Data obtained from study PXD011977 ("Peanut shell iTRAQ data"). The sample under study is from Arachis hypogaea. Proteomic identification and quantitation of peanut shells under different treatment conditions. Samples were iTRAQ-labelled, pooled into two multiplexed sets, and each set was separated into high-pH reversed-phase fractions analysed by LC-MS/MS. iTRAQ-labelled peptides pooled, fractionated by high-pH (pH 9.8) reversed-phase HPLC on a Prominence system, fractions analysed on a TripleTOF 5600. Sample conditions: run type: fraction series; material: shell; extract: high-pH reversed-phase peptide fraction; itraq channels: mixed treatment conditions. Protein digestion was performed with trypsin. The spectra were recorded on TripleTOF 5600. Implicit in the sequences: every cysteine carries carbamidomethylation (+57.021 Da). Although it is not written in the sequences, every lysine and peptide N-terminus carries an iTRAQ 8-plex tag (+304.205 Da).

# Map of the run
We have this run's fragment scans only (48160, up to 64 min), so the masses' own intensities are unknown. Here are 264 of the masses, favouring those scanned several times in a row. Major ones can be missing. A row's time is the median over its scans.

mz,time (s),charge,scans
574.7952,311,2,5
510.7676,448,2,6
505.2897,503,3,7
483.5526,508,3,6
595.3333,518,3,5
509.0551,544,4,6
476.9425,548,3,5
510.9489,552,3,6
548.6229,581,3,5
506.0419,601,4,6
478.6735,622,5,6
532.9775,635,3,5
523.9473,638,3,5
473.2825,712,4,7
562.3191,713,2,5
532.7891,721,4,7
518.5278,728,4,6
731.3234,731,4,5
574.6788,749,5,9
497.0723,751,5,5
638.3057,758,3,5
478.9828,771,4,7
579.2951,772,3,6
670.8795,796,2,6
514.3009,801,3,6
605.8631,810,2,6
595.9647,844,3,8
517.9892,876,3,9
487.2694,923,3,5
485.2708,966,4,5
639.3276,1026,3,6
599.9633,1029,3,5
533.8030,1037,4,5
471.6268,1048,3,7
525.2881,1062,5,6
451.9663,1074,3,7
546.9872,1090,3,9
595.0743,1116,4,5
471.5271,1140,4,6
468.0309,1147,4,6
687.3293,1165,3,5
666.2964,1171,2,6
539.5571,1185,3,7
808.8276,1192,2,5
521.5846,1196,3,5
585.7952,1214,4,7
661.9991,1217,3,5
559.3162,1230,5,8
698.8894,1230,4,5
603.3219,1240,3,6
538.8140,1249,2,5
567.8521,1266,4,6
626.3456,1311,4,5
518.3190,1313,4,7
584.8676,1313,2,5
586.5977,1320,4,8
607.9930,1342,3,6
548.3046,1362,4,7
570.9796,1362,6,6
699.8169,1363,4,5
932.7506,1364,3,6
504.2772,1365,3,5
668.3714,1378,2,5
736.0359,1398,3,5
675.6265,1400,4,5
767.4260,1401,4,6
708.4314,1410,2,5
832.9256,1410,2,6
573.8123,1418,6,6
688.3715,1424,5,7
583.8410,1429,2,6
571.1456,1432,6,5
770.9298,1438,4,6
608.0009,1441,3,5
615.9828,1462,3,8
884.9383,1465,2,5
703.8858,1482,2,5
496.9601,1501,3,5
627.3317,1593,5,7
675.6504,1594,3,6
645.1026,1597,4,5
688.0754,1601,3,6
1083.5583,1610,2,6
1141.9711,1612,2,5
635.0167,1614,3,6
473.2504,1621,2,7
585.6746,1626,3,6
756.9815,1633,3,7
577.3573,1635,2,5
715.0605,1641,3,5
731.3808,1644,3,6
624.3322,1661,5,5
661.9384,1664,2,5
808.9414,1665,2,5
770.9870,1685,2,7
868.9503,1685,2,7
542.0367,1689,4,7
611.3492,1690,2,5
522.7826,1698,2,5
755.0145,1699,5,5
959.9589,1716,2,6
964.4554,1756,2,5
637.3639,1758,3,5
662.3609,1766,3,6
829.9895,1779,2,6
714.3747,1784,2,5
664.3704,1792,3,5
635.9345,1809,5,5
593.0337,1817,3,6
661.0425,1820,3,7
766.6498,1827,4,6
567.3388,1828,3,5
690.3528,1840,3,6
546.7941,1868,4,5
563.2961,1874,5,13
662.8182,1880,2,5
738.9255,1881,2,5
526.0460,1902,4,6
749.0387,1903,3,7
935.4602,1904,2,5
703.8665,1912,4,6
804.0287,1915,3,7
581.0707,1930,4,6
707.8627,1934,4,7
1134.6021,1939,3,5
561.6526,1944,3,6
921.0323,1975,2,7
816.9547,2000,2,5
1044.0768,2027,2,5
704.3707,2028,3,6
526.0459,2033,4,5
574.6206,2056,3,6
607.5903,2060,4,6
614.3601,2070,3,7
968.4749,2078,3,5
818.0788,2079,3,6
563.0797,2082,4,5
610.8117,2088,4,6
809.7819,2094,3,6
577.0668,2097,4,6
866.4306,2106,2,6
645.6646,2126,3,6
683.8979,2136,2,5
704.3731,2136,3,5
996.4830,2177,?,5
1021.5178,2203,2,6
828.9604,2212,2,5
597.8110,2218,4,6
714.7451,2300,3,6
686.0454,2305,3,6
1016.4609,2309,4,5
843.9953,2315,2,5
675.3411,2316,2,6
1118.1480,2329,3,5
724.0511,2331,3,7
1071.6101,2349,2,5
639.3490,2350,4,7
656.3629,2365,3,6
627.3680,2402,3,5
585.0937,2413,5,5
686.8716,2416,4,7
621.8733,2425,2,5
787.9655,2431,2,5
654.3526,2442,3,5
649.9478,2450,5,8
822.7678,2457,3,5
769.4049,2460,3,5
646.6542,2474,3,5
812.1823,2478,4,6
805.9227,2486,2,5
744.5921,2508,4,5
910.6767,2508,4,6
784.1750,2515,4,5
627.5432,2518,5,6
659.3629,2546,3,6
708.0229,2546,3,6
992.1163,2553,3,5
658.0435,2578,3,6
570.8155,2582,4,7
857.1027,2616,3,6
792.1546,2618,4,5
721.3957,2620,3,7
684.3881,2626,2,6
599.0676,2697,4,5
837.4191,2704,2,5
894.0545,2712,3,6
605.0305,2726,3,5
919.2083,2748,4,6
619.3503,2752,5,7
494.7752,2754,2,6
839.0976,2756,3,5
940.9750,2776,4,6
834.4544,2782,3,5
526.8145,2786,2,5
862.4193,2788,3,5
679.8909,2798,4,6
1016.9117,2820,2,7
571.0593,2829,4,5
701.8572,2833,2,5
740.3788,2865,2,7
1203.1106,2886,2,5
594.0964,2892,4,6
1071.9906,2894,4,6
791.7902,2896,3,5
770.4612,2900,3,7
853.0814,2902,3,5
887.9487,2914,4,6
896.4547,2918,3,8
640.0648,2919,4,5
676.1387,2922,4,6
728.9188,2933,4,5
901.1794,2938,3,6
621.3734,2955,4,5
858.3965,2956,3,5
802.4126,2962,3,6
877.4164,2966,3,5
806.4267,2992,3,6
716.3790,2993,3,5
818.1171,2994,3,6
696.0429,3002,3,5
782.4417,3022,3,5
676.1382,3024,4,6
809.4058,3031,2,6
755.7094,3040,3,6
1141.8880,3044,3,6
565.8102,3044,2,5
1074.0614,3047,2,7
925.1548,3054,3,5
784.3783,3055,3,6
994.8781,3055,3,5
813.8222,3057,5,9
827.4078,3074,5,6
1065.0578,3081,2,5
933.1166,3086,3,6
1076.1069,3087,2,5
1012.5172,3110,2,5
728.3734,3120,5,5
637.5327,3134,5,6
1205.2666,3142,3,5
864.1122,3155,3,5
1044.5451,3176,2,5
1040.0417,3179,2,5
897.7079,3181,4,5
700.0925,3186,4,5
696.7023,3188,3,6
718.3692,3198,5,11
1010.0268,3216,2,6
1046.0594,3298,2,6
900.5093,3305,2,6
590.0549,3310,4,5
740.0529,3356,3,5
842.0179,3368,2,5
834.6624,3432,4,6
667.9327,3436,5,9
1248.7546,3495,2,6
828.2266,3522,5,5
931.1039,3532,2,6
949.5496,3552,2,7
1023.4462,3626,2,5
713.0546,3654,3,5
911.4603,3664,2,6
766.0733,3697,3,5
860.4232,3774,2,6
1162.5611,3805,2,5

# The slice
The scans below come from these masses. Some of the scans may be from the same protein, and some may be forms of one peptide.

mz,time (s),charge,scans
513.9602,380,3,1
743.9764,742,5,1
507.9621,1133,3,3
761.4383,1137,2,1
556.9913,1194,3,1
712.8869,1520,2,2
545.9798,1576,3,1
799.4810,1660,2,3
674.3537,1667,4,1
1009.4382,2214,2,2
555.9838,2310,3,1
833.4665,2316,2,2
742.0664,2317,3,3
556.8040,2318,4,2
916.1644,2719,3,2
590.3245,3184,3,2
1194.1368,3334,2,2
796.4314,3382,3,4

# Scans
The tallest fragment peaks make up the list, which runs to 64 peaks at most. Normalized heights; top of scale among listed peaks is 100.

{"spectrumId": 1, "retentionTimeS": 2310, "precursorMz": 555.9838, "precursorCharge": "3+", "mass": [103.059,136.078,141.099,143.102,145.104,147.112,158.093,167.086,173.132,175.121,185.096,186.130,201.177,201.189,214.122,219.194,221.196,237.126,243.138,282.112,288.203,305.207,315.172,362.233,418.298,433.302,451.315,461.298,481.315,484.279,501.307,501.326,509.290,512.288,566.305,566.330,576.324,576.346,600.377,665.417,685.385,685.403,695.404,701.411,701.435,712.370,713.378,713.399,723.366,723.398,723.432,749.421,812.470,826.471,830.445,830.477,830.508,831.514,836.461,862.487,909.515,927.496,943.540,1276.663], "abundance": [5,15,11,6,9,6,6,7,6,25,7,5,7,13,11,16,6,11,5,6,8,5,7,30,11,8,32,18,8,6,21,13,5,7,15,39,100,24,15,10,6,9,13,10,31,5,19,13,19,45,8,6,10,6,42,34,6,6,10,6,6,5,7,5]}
Assignments: {"175.121": "y1 +R", "288.203": "y2 +I", "501.307": "y4 +NV", "600.377": "y5 +V", "701.435": "y6 +T", "830.477": "y7 +E", "943.540": "y8 +I", "362.233": "b1 +G", "461.298": "b2 +V", "576.324": "b3 +D", "723.398": "b4 +F", "158.093": "y1-NH3", "484.279": "y4-NH3", "812.470": "y7-H2O", "433.302": "a2", "695.404": "a4"}
Possible sequences:
* GVDFIETVNVIR | 0.99

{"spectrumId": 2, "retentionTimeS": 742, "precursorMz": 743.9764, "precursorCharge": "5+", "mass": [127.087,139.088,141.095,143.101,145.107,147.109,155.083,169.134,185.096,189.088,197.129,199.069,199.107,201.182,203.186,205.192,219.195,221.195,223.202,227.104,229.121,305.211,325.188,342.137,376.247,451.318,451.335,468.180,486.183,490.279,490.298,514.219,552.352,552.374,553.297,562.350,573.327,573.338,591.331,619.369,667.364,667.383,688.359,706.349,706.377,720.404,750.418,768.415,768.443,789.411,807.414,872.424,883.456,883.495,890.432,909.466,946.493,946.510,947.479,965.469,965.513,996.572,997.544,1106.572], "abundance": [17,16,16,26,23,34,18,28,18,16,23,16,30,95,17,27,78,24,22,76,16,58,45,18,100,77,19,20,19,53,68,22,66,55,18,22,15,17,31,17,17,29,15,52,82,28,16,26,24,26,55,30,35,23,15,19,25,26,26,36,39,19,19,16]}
Assignments: {"451.318": "y1 +K", "552.374": "y2 +T", "667.383": "y3 +D", "768.443": "y4 +T", "883.456": "y5 +D", "376.247": "b1 +A", "490.298": "b2 +N", "591.331": "b3 +T", "706.377": "b4 +D", "807.414": "b5 +T", "965.469": "b7 +TG", "750.418": "y4-H2O", "573.327": "b3-H2O", "688.359": "b4-H2O", "789.411": "b5-H2O", "947.479": "b7-H2O", "325.188": "internal-PVQ", "486.183": "internal-PEN[Deamidated]GS", "553.297": "internal-PVQID", "619.369": "internal-GEK", "946.510": "internal-PETGEK", "305.211": "intact tag"}
Possible sequences:
* ANTDTTGPEN[Deamidated]GSPETGEKPVQIDTDTK | 0.70
* ANTDTTGPENGSPETGEKPVQIDTDTK selected as M+1 | 0.20

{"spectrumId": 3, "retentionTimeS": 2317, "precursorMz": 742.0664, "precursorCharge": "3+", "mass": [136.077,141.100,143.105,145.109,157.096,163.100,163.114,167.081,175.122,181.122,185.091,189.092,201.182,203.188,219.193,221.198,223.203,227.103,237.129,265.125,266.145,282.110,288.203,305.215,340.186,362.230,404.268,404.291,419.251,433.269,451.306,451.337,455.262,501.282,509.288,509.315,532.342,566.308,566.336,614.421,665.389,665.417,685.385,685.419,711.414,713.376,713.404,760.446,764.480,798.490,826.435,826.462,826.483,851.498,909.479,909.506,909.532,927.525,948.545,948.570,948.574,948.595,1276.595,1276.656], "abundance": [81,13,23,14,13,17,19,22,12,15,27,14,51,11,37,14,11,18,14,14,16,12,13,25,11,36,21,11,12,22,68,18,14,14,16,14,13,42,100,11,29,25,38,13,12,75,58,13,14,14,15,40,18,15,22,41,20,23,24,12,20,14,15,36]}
Assignments: {"566.336": "y2 +DK", "665.417": "y3 +V", "764.480": "y4 +V", "851.498": "y5 +S", "948.570": "y6 +P", "362.230": "b1 +G", "713.404": "b4 +FGF", "826.483": "b5 +I", "927.525": "b6 +T", "1276.656": "b9 +YAD", "909.506": "b6-H2O", "136.077": "Imm-Y", "305.215": "intact tag"}
Possible sequences:
* GFGFITYADPSVVDK | 0.99

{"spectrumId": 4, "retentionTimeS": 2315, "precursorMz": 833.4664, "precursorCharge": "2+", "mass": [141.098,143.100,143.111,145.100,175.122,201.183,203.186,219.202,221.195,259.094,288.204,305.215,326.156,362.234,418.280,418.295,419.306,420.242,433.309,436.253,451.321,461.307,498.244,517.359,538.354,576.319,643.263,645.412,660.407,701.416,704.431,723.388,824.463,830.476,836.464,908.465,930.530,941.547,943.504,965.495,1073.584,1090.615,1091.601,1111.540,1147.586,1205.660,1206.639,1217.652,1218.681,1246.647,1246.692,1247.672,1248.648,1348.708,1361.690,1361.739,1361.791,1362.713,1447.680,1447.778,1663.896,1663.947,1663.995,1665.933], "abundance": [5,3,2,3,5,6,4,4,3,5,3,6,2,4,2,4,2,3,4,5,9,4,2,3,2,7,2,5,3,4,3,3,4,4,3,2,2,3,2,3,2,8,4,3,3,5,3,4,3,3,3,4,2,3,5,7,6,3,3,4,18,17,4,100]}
Same neutral mass as scan 1, at another charge and at about the same time. Recurring here: scan 1's b1, b2, b3, b4, y1, y2 and y7.
Assignments: {"175.122": "y1 +R", "288.204": "y2 +I", "830.476": "y7", "1090.615": "y9 +FI", "1205.660": "y10 +D", "362.234": "b1 +G", "461.307": "b2 +V", "576.319": "b3 +D", "723.388": "b4 +F", "1073.584": "y9-NH3", "1361.739": "b10-NH3", "433.309": "a2", "824.463": "parent-H2O^2+", "305.215": "intact tag"}
Possible sequences:
* GVDFIETVNVIR | 0.99

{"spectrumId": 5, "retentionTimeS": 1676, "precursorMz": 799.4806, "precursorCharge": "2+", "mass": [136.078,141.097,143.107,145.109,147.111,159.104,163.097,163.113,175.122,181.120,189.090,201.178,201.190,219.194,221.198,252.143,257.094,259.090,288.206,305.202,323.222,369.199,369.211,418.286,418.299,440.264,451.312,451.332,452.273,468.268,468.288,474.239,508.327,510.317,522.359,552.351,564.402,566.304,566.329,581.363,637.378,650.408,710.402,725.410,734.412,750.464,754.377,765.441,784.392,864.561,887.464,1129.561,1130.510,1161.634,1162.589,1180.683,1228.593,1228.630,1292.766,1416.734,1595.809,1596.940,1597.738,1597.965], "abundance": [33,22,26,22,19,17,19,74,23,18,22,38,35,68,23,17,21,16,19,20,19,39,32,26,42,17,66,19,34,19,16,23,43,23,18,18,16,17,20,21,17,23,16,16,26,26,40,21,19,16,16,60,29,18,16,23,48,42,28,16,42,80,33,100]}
Assignments: {"451.312": "y1 +K", "522.359": "y2 +A", "637.378": "y3 +D", "1180.683": "y8", "418.299": "b1 +L", "581.363": "b2 +Y", "864.561": "b5 +IGL", "136.078": "Imm-Y"}
Possible sequences:
* LYIGLPDAK | 0.90

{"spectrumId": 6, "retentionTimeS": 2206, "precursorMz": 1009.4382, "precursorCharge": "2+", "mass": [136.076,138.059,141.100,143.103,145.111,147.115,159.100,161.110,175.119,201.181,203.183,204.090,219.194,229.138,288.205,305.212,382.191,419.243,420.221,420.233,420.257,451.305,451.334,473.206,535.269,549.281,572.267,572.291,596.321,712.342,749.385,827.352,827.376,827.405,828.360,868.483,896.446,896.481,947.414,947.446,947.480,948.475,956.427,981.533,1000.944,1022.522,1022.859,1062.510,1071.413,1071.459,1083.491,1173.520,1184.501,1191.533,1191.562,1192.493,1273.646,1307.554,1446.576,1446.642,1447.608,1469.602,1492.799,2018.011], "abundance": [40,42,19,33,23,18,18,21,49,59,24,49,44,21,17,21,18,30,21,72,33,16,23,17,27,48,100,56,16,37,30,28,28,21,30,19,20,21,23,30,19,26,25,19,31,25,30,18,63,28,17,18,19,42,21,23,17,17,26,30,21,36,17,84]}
Assignments: {"175.119": "y1 +R", "572.291": "y4 +YYA", "947.446": "y7 +LFD", "1062.510": "y8 +D", "1191.533": "y9 +E", "1469.602": "y11 +YD", "420.233": "b1 +D", "549.281": "b2 +E", "712.342": "b3 +Y", "827.376": "b4 +D", "956.427": "b5 +E", "1071.459": "b6 +D", "1446.642": "b9 +LFD", "1173.520": "y9-H2O", "1000.944": "parent-NH3^2+", "136.076": "Imm-Y", "305.212": "intact tag"}
Possible sequences:
* DEYDEDLFDYYAR | 0.99

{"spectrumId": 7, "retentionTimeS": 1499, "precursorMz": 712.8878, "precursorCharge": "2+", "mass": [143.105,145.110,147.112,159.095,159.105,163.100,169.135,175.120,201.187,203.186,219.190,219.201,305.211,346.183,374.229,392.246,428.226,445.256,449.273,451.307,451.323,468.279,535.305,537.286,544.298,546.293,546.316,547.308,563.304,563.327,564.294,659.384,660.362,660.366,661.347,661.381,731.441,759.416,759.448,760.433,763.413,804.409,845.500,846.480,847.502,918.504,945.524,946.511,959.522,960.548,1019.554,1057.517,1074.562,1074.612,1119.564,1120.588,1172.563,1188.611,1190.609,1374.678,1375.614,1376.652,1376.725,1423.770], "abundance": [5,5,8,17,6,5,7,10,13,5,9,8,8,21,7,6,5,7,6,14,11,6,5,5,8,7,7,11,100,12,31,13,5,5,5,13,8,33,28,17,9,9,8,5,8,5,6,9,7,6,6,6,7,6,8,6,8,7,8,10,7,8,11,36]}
Assignments: no ion series assigned
Possible sequences: unassigned

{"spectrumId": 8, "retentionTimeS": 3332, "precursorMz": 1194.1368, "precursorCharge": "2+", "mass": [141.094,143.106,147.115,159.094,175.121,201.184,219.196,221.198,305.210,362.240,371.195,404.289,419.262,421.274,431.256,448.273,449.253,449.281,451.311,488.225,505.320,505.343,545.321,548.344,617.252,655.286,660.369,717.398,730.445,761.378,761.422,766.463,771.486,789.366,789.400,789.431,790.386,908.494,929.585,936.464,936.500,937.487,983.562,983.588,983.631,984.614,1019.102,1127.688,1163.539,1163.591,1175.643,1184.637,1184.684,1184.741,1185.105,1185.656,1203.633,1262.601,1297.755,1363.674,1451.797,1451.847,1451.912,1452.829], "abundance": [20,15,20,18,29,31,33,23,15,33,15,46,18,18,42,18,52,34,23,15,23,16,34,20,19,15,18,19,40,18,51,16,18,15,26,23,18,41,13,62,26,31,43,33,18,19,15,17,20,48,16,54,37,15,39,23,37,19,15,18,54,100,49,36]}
Assignments: {"175.121": "y1 +R", "545.321": "y4 +WLA", "771.486": "y6 +LL", "1184.684": "y11", "1297.755": "y12 +I", "1451.847": "y14 +PG", "362.240": "b1 +G", "660.369": "b4 +SPN", "789.400": "b5 +E", "936.464": "b6 +F", "1203.633": "b9 +PGI", "431.256": "b2-H2O", "421.274": "a2", "1175.643": "a9", "1185.656": "parent-NH3^2+", "159.094": "Imm-W"}
Possible sequences:
* GSPNEFPGIGPTSALLWLAR | 0.90

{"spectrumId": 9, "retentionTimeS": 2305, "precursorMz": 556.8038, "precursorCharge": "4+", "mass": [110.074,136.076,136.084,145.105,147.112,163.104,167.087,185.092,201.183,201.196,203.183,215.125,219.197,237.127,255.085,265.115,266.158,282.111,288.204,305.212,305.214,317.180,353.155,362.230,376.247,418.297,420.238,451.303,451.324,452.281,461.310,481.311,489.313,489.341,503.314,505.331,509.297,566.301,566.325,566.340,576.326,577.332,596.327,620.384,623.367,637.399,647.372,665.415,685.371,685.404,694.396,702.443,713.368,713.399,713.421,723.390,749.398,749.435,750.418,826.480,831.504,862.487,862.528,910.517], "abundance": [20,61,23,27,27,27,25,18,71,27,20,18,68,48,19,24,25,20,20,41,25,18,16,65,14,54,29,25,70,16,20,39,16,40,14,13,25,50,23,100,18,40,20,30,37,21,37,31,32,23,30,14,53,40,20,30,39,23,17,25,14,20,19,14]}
Same neutral mass as scan 3, at another charge and at about the same time. The peaks in common include scan 3's b1, b4, b5, y2 and y3.
Assignments: {"451.324": "y1 +K", "566.340": "y2 +D", "665.415": "y3 +V", "362.230": "b1 +G", "509.297": "b2 +F", "566.325": "b3 +G", "713.399": "b4 +F", "826.480": "b5 +I", "481.311": "a2", "136.076": "Imm-Y", "305.214": "intact tag"}
Possible sequences:
* GFGFITYADPSVVDK | 0.99

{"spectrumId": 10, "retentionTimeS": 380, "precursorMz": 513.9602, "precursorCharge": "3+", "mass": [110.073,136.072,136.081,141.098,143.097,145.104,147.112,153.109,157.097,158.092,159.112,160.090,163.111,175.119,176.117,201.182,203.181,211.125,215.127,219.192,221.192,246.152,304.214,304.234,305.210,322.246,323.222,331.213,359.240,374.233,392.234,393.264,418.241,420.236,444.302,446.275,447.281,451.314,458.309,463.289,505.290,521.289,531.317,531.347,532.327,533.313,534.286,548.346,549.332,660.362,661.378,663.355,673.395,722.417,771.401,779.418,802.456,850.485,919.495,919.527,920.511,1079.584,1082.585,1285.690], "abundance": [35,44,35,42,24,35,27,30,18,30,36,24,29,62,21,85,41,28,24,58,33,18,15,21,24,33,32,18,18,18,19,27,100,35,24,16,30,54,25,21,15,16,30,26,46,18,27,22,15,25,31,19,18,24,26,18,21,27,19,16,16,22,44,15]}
Assignments: {"175.119": "y1 +R", "359.240": "y3 +IA", "458.309": "y4 +V", "722.417": "y6 +TY", "850.485": "y8 +AG", "1079.584": "y10 +TQ", "919.527": "b6", "1082.585": "b7 +Y", "158.092": "y1-NH3", "673.395": "b3-NH3", "305.210": "intact tag"}
Possible sequences:
* RTQAGTYVIAR | 0.99

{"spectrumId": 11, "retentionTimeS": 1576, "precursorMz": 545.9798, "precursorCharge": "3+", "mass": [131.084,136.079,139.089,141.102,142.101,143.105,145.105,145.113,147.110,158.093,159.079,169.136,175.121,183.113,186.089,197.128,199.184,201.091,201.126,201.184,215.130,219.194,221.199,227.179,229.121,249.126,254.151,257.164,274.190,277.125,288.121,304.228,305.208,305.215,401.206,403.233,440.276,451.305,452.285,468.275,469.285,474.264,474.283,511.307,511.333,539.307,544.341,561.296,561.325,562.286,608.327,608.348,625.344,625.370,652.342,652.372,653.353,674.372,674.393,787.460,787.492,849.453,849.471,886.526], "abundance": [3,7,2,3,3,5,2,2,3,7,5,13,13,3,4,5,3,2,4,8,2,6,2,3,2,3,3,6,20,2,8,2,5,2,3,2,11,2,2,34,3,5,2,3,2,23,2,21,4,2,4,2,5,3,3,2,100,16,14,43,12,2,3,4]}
Assignments: {"175.121": "y1 +R", "274.190": "y2 +V", "403.233": "y3 +E", "474.264": "y4 +A", "561.296": "y5 +S", "674.393": "y6 +L", "787.460": "y7 +L", "886.526": "y8 +V", "468.275": "b1 +Y", "539.307": "b2 +A", "653.353": "b3 +N", "849.471": "b5 +PV", "158.093": "y1-NH3", "257.164": "y2-NH3", "229.121": "y4-NH3^2+", "440.276": "a1", "511.307": "a2", "625.370": "a3", "197.128": "internal-PV", "305.208": "intact tag"}
Possible sequences:
* YANPVLLSAEVR | 0.99

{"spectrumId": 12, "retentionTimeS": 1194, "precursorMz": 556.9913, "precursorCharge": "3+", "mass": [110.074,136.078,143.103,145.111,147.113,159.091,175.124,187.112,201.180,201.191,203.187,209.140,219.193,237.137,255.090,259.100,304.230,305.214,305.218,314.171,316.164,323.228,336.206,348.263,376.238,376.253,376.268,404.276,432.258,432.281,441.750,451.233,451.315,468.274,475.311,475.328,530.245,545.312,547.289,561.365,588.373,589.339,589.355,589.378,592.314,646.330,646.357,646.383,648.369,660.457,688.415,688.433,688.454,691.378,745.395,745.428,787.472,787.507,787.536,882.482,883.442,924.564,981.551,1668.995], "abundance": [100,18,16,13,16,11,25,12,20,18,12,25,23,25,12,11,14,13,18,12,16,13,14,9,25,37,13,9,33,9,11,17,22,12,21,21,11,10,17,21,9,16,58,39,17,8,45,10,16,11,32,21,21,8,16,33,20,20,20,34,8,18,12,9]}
Assignments: {"175.124": "y1 +R", "432.258": "y4 +VTG", "547.289": "y5 +D", "646.357": "y6 +V", "745.428": "y7 +V", "882.482": "y8 +H", "441.750": "y8^2+", "981.551": "y9 +V", "376.253": "b1 +A", "475.311": "b2 +V", "589.355": "b3 +N", "688.433": "b4 +V", "787.507": "b5 +V", "924.564": "b6 +H", "316.164": "y3-NH3", "348.263": "a1", "561.365": "a3", "314.171": "internal-VVD", "336.206": "internal-VVH", "451.233": "internal-HVVD", "110.074": "Imm-H", "305.214": "intact tag"}
Possible sequences:
* AVNVVHVVDVTGR | 0.99

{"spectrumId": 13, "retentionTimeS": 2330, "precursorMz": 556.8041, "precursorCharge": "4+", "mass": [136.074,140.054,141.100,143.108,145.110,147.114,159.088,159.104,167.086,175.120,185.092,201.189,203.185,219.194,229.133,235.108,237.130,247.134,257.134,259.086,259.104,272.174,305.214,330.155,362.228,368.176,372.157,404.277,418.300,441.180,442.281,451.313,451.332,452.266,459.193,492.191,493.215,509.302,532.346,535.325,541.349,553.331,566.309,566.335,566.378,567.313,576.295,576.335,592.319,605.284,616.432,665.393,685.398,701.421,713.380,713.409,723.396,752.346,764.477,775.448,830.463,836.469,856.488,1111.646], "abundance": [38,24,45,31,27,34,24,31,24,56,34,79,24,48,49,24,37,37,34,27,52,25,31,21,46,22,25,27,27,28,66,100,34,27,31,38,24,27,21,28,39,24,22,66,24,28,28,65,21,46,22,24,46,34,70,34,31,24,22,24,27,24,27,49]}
The same precursor as scan 9 and at about the same time. Shared peaks include scan 9's b1, b2, y1 and y2.
Assignments: {"451.313": "y1 +K", "566.335": "y2 +D", "665.393": "y3 +V", "764.477": "y4 +V", "362.228": "b1 +G", "509.302": "b2 +F", "566.309": "b3 +G", "713.380": "b4 +F", "136.074": "Imm-Y"}
Possible sequences:
* GFGFITYADPSVVDK | 0.90

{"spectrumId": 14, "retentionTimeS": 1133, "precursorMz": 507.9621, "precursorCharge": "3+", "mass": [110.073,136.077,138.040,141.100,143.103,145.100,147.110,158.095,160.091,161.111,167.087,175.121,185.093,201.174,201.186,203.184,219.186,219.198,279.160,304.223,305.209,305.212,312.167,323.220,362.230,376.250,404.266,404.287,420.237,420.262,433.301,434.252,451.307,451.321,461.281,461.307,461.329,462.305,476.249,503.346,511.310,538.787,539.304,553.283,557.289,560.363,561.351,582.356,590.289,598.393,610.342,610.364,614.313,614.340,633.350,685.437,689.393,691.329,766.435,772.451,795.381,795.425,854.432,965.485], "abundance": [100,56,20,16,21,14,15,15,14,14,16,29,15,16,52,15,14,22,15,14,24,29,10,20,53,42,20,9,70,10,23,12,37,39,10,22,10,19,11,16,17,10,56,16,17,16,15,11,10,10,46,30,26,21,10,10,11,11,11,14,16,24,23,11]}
Assignments: {"451.321": "y1 +K", "598.393": "y2 +F", "376.250": "b1 +A", "539.304": "b2 +Y", "610.342": "b3 +A", "766.435": "b5 +VG", "511.310": "a2", "582.356": "a3", "136.077": "Imm-Y", "305.212": "intact tag"}
Possible sequences:
* AYAVGASFK | 0.99

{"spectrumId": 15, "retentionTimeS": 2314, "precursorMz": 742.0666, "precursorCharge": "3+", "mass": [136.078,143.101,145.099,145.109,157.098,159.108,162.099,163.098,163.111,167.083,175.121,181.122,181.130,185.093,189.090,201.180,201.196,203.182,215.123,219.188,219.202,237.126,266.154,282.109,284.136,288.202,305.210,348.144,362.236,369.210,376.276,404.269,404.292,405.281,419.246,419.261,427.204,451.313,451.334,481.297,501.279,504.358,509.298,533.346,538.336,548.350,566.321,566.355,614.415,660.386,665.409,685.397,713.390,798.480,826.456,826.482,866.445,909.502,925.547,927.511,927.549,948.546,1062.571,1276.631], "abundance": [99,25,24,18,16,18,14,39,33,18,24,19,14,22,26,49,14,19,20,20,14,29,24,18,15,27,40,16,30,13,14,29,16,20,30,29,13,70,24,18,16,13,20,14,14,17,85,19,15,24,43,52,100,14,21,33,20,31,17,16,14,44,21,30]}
Same precursor as scan 3 and at about the same time. Shared peaks include that scan's b1, b4, b5, b6, b9 and y3.
Assignments: {"451.313": "y1 +K", "566.355": "y2 +D", "665.409": "y3 +V", "948.546": "y6 +PSV", "362.236": "b1 +G", "509.298": "b2 +F", "566.321": "b3 +G", "713.390": "b4 +F", "826.482": "b5 +I", "927.511": "b6 +T", "1276.631": "b9 +YAD", "909.502": "b6-H2O", "481.297": "a2", "538.336": "a3", "685.397": "a4", "798.480": "a5", "136.078": "Imm-Y", "305.210": "intact tag"}
Possible sequences:
* GFGFITYADPSVVDK | 0.99

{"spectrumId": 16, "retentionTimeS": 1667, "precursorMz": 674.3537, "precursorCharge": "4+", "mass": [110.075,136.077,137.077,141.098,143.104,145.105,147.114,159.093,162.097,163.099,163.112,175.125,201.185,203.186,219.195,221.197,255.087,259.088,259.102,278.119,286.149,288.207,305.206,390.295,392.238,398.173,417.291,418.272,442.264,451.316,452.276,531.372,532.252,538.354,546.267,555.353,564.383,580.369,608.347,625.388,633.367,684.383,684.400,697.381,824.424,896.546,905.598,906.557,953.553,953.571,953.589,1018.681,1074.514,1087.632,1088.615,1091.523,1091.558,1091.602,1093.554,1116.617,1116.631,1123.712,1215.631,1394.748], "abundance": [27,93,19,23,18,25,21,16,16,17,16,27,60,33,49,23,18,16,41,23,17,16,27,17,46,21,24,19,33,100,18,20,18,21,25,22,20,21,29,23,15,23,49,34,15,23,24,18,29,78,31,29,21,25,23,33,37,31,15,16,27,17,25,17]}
Assignments: {"451.316": "y1 +K", "1091.558": "y7", "442.264": "b1 +H", "555.353": "b2 +L", "684.400": "b3 +E", "392.238": "b4^2+ +V", "896.546": "b5 +L", "953.571": "b6 +G", "1116.631": "b7 +Y", "697.381": "b9^2+ +YN", "136.077": "Imm-Y"}
Possible sequences:
* HLEVLGYYNPLPGQDNEK | 0.99

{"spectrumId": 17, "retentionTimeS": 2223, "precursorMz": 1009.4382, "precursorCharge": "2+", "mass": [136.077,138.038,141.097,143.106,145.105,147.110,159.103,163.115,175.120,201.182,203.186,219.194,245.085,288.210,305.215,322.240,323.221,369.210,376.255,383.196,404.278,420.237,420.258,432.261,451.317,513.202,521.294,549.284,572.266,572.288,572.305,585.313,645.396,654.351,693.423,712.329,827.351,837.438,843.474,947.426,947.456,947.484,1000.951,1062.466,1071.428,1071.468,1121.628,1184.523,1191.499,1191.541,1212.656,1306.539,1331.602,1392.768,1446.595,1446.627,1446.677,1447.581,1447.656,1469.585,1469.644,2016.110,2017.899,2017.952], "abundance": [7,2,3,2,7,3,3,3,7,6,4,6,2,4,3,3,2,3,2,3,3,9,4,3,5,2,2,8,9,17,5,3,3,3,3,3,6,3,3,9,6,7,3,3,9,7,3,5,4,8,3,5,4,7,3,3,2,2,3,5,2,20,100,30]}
Same precursor as scan 6 and at about the same time. The peaks in common include scan 6's b1, b2, b9, y1, y4, y7 and y9.
Assignments: {"175.120": "y1 +R", "572.288": "y4 +YYA", "947.456": "y7 +LFD", "1191.541": "y9 +ED", "1306.539": "y10 +D", "1469.644": "y11 +Y", "420.237": "b1 +D", "549.284": "b2 +E", "1071.428": "b6", "1184.523": "b7 +L", "1331.602": "b8 +F", "1446.627": "b9 +D", "521.294": "a2", "1000.951": "parent-NH3^2+", "2017.899": "parent", "513.202": "internal-DYYA", "136.077": "Imm-Y", "305.215": "intact tag"}
Possible sequences:
* DEYDEDLFDYYAR | 0.99

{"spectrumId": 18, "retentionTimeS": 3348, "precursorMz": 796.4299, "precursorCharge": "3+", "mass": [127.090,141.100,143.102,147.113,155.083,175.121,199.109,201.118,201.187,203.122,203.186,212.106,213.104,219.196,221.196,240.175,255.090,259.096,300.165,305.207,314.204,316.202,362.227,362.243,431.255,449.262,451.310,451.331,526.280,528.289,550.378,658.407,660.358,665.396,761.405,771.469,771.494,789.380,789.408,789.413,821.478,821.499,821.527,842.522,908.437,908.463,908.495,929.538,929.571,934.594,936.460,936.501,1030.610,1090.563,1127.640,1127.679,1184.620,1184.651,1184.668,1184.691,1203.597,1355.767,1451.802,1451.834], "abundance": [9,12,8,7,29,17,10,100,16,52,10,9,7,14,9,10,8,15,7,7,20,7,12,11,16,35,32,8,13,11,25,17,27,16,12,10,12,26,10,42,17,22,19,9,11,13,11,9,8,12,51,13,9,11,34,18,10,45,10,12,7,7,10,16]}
Same neutral mass as scan 8, at another charge and at about the same time. Recurring here: scan 8's b4, b5, b6, y1, y6, y11 and y14.
Assignments: {"175.121": "y1 +R", "658.407": "y5", "771.494": "y6 +L", "842.522": "y7 +A", "929.571": "y8 +S", "1030.610": "y9 +T", "1127.640": "y10 +P", "1184.668": "y11 +G", "1451.834": "y14 +PGI", "362.227": "b1 +G", "449.262": "b2 +S", "660.358": "b4 +PN", "789.408": "b5 +E", "936.460": "b6 +F", "1090.563": "b8 +PG", "528.289": "y4-NH3", "431.255": "b2-H2O", "761.405": "a5"}
Possible sequences:
* GSPNEFPGIGPTSALLWLAR | 0.99

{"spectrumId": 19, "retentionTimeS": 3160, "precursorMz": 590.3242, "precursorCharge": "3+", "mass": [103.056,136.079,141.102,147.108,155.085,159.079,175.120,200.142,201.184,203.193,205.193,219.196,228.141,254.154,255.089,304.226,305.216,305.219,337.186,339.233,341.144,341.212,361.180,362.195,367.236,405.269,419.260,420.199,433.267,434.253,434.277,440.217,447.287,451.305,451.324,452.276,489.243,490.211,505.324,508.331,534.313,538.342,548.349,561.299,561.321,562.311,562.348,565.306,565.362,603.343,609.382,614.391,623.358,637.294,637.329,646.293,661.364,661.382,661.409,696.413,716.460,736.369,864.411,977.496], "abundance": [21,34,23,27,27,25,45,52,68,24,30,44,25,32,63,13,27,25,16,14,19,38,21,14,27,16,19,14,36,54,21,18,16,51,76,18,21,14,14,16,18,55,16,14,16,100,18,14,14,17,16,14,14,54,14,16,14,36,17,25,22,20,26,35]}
Assignments: {"175.120": "y1 +R", "420.199": "y3 +NM", "646.293": "y5 +PE", "433.267": "b1 +Q", "716.460": "b4 +LLG", "405.269": "a1"}
Possible sequences:
* QLLGFFIPENMR | 0.90

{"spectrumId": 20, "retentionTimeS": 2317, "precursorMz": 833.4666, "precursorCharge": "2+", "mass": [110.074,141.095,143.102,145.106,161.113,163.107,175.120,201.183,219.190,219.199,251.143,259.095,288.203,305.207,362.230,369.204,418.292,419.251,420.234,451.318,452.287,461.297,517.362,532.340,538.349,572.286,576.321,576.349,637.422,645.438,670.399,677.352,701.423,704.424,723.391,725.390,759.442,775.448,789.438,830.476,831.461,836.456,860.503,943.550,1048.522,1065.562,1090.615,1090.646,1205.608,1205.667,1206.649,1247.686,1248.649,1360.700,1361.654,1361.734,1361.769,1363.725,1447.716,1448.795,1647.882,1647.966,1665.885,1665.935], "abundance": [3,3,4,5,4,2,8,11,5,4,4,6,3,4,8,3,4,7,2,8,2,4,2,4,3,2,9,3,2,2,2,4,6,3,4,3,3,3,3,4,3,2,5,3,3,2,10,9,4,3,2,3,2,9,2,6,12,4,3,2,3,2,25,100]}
Same precursor as scan 4 and at about the same time. Shared peaks include that scan's b1, b2, b3, b4, y1, y2, y7 and y9.
Assignments: {"175.120": "y1 +R", "288.203": "y2 +I", "701.423": "y6", "830.476": "y7 +E", "943.550": "y8 +I", "1090.615": "y9 +F", "362.230": "b1 +G", "461.297": "b2 +V", "576.321": "b3 +D", "723.391": "b4 +F", "1665.935": "parent", "305.207": "intact tag"}
Possible sequences:
* GVDFIETVNVIR | 0.99

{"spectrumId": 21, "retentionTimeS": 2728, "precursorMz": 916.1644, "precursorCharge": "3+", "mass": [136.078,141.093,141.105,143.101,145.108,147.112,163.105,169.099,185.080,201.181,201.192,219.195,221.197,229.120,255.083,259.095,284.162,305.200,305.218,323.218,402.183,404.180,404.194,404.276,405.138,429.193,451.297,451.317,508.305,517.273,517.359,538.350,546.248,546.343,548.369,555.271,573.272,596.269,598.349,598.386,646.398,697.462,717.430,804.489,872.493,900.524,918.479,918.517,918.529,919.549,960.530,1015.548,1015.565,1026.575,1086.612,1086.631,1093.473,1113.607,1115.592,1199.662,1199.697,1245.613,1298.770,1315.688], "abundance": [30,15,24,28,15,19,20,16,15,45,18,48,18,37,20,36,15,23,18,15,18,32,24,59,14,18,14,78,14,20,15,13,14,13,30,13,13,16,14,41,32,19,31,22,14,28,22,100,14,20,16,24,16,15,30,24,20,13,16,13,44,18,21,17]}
Assignments: {"451.317": "y1 +K", "598.386": "y2 +F", "697.462": "y3 +V", "1026.575": "y6 +DDV", "1113.607": "y7 +S", "1015.548": "y16^2+", "1115.592": "y18^2+ +EA", "404.276": "b1 +V", "517.359": "b2 +I", "646.398": "b3 +E", "804.489": "b5 +AS", "918.517": "b6 +N", "1015.565": "b7 +P", "1086.612": "b8 +A", "1199.697": "b9 +L", "1298.770": "b10 +V", "900.524": "b6-H2O"}
Possible sequences:
* VIEASNPALVTFSSDDVVFK | 0.99

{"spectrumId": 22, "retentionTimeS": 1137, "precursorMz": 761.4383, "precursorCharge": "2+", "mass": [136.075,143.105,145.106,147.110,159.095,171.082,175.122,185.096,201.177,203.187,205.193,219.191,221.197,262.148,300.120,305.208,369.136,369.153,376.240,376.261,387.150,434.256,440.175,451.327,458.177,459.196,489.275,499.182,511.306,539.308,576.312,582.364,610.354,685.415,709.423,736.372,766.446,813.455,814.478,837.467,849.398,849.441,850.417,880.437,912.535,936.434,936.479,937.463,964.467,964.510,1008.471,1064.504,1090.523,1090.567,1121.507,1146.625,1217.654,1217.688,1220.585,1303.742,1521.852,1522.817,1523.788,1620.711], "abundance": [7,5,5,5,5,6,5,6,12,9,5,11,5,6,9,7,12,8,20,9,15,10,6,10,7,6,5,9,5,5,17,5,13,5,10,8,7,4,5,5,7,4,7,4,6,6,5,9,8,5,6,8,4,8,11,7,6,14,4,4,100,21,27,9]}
The same neutral mass as scan 14, in a different charge state and at about the same time. The peaks in common include scan 14's b2, b3, b5 and y1.
Assignments: {"451.327": "y1 +K", "685.415": "y3 +SF", "912.535": "y6 +VGA", "1146.625": "y8 +YA", "539.308": "b2 +AY", "610.354": "b3 +A", "709.423": "b4 +V", "766.446": "b5 +G", "837.467": "b6 +A", "582.364": "a3", "136.075": "Imm-Y"}
Possible sequences:
* AYAVGASFK | 0.90

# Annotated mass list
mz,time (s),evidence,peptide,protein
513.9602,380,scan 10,RTQAGTYVIAR,"Probable glutamyl endopeptidase, chloroplastic (A0A445CMP0)"
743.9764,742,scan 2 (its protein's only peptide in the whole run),ANTDTTGPEN[Deamidated]GSPETGEKPVQIDTDTK (uncertain),Heat shock 70 kDa protein (A0A444XCH2) (rests on one peptide)
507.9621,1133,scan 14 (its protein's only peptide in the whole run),AYAVGASFK,Thylakoid lumenal 17.4 kDa protein (A0A445BSA5) (rests on one peptide)
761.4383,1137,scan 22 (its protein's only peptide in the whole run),AYAVGASFK,Thylakoid lumenal 17.4 kDa protein (A0A445BSA5) (rests on one peptide)
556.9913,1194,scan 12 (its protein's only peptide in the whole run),AVNVVHVVDVTGR,Vacuolar membrane protease (A0A444XSU3) (rests on one peptide)
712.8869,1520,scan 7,unlabelled,-
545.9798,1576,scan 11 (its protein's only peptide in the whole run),YANPVLLSAEVR,Heat shock 70 kDa protein (A0A444XCH2) (rests on one peptide)
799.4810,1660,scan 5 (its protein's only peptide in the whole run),LYIGLPDAK,AAA+ ATPase domain-containing protein (A0A444YA21) (rests on one peptide)
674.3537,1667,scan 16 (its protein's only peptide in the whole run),HLEVLGYYNPLPGQDNEK,30S ribosomal protein S16 (A0A445ETH1) (rests on one peptide)
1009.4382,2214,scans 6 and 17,DEYDEDLFDYYAR,"Probable glutamyl endopeptidase, chloroplastic (A0A445CMP0)"
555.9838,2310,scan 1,GVDFIETVNVIR,RRM domain-containing protein (A0A444YZC7)
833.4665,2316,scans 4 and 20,GVDFIETVNVIR,RRM domain-containing protein (A0A444YZC7)
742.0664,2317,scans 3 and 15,GFGFITYADPSVVDK,RRM domain-containing protein (A0A444YZC7)
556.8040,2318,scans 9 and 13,GFGFITYADPSVVDK,RRM domain-containing protein (A0A444YZC7)
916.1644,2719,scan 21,VIEASNPALVTFSSDDVVFK,Nardilysin-like (A0A445EVC8)
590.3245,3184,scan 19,QLLGFFIPENMR,Nardilysin-like (A0A445EVC8)
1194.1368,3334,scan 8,GSPNEFPGIGPTSALLWLAR,"Probable glutamyl endopeptidase, chloroplastic (A0A445CMP0)"
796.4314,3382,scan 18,GSPNEFPGIGPTSALLWLAR,"Probable glutamyl endopeptidase, chloroplastic (A0A445CMP0)"

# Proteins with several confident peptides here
- Scans 1, 3, 4, 9, 13, 15 and 20: 2 peptides of RRM domain-containing protein (Ahy_B05g074493, A0A444YZC7). These scans cover residues 727-738 and 2316-2330 of its 2781 residues.
- Scans 2 and 11: 2 peptides of Heat shock 70 kDa protein (Ahy_B09g094800, A0A444XCH2). These scans cover residues 548-574 and 761-772 of its 843 residues.
- Scans 6, 8, 10, 17 and 18: 3 peptides of Probable glutamyl endopeptidase, chloroplastic (Ahy_A06g027117, A0A445CMP0). These scans cover residues 363-375, 579-589 and 754-773 of its 1085 residues.
- Scans 19 and 21: 2 peptides of Nardilysin-like (Ahy_A01g004270, A0A445EVC8). These scans cover residues 2-21 and 519-530 of its 1056 residues.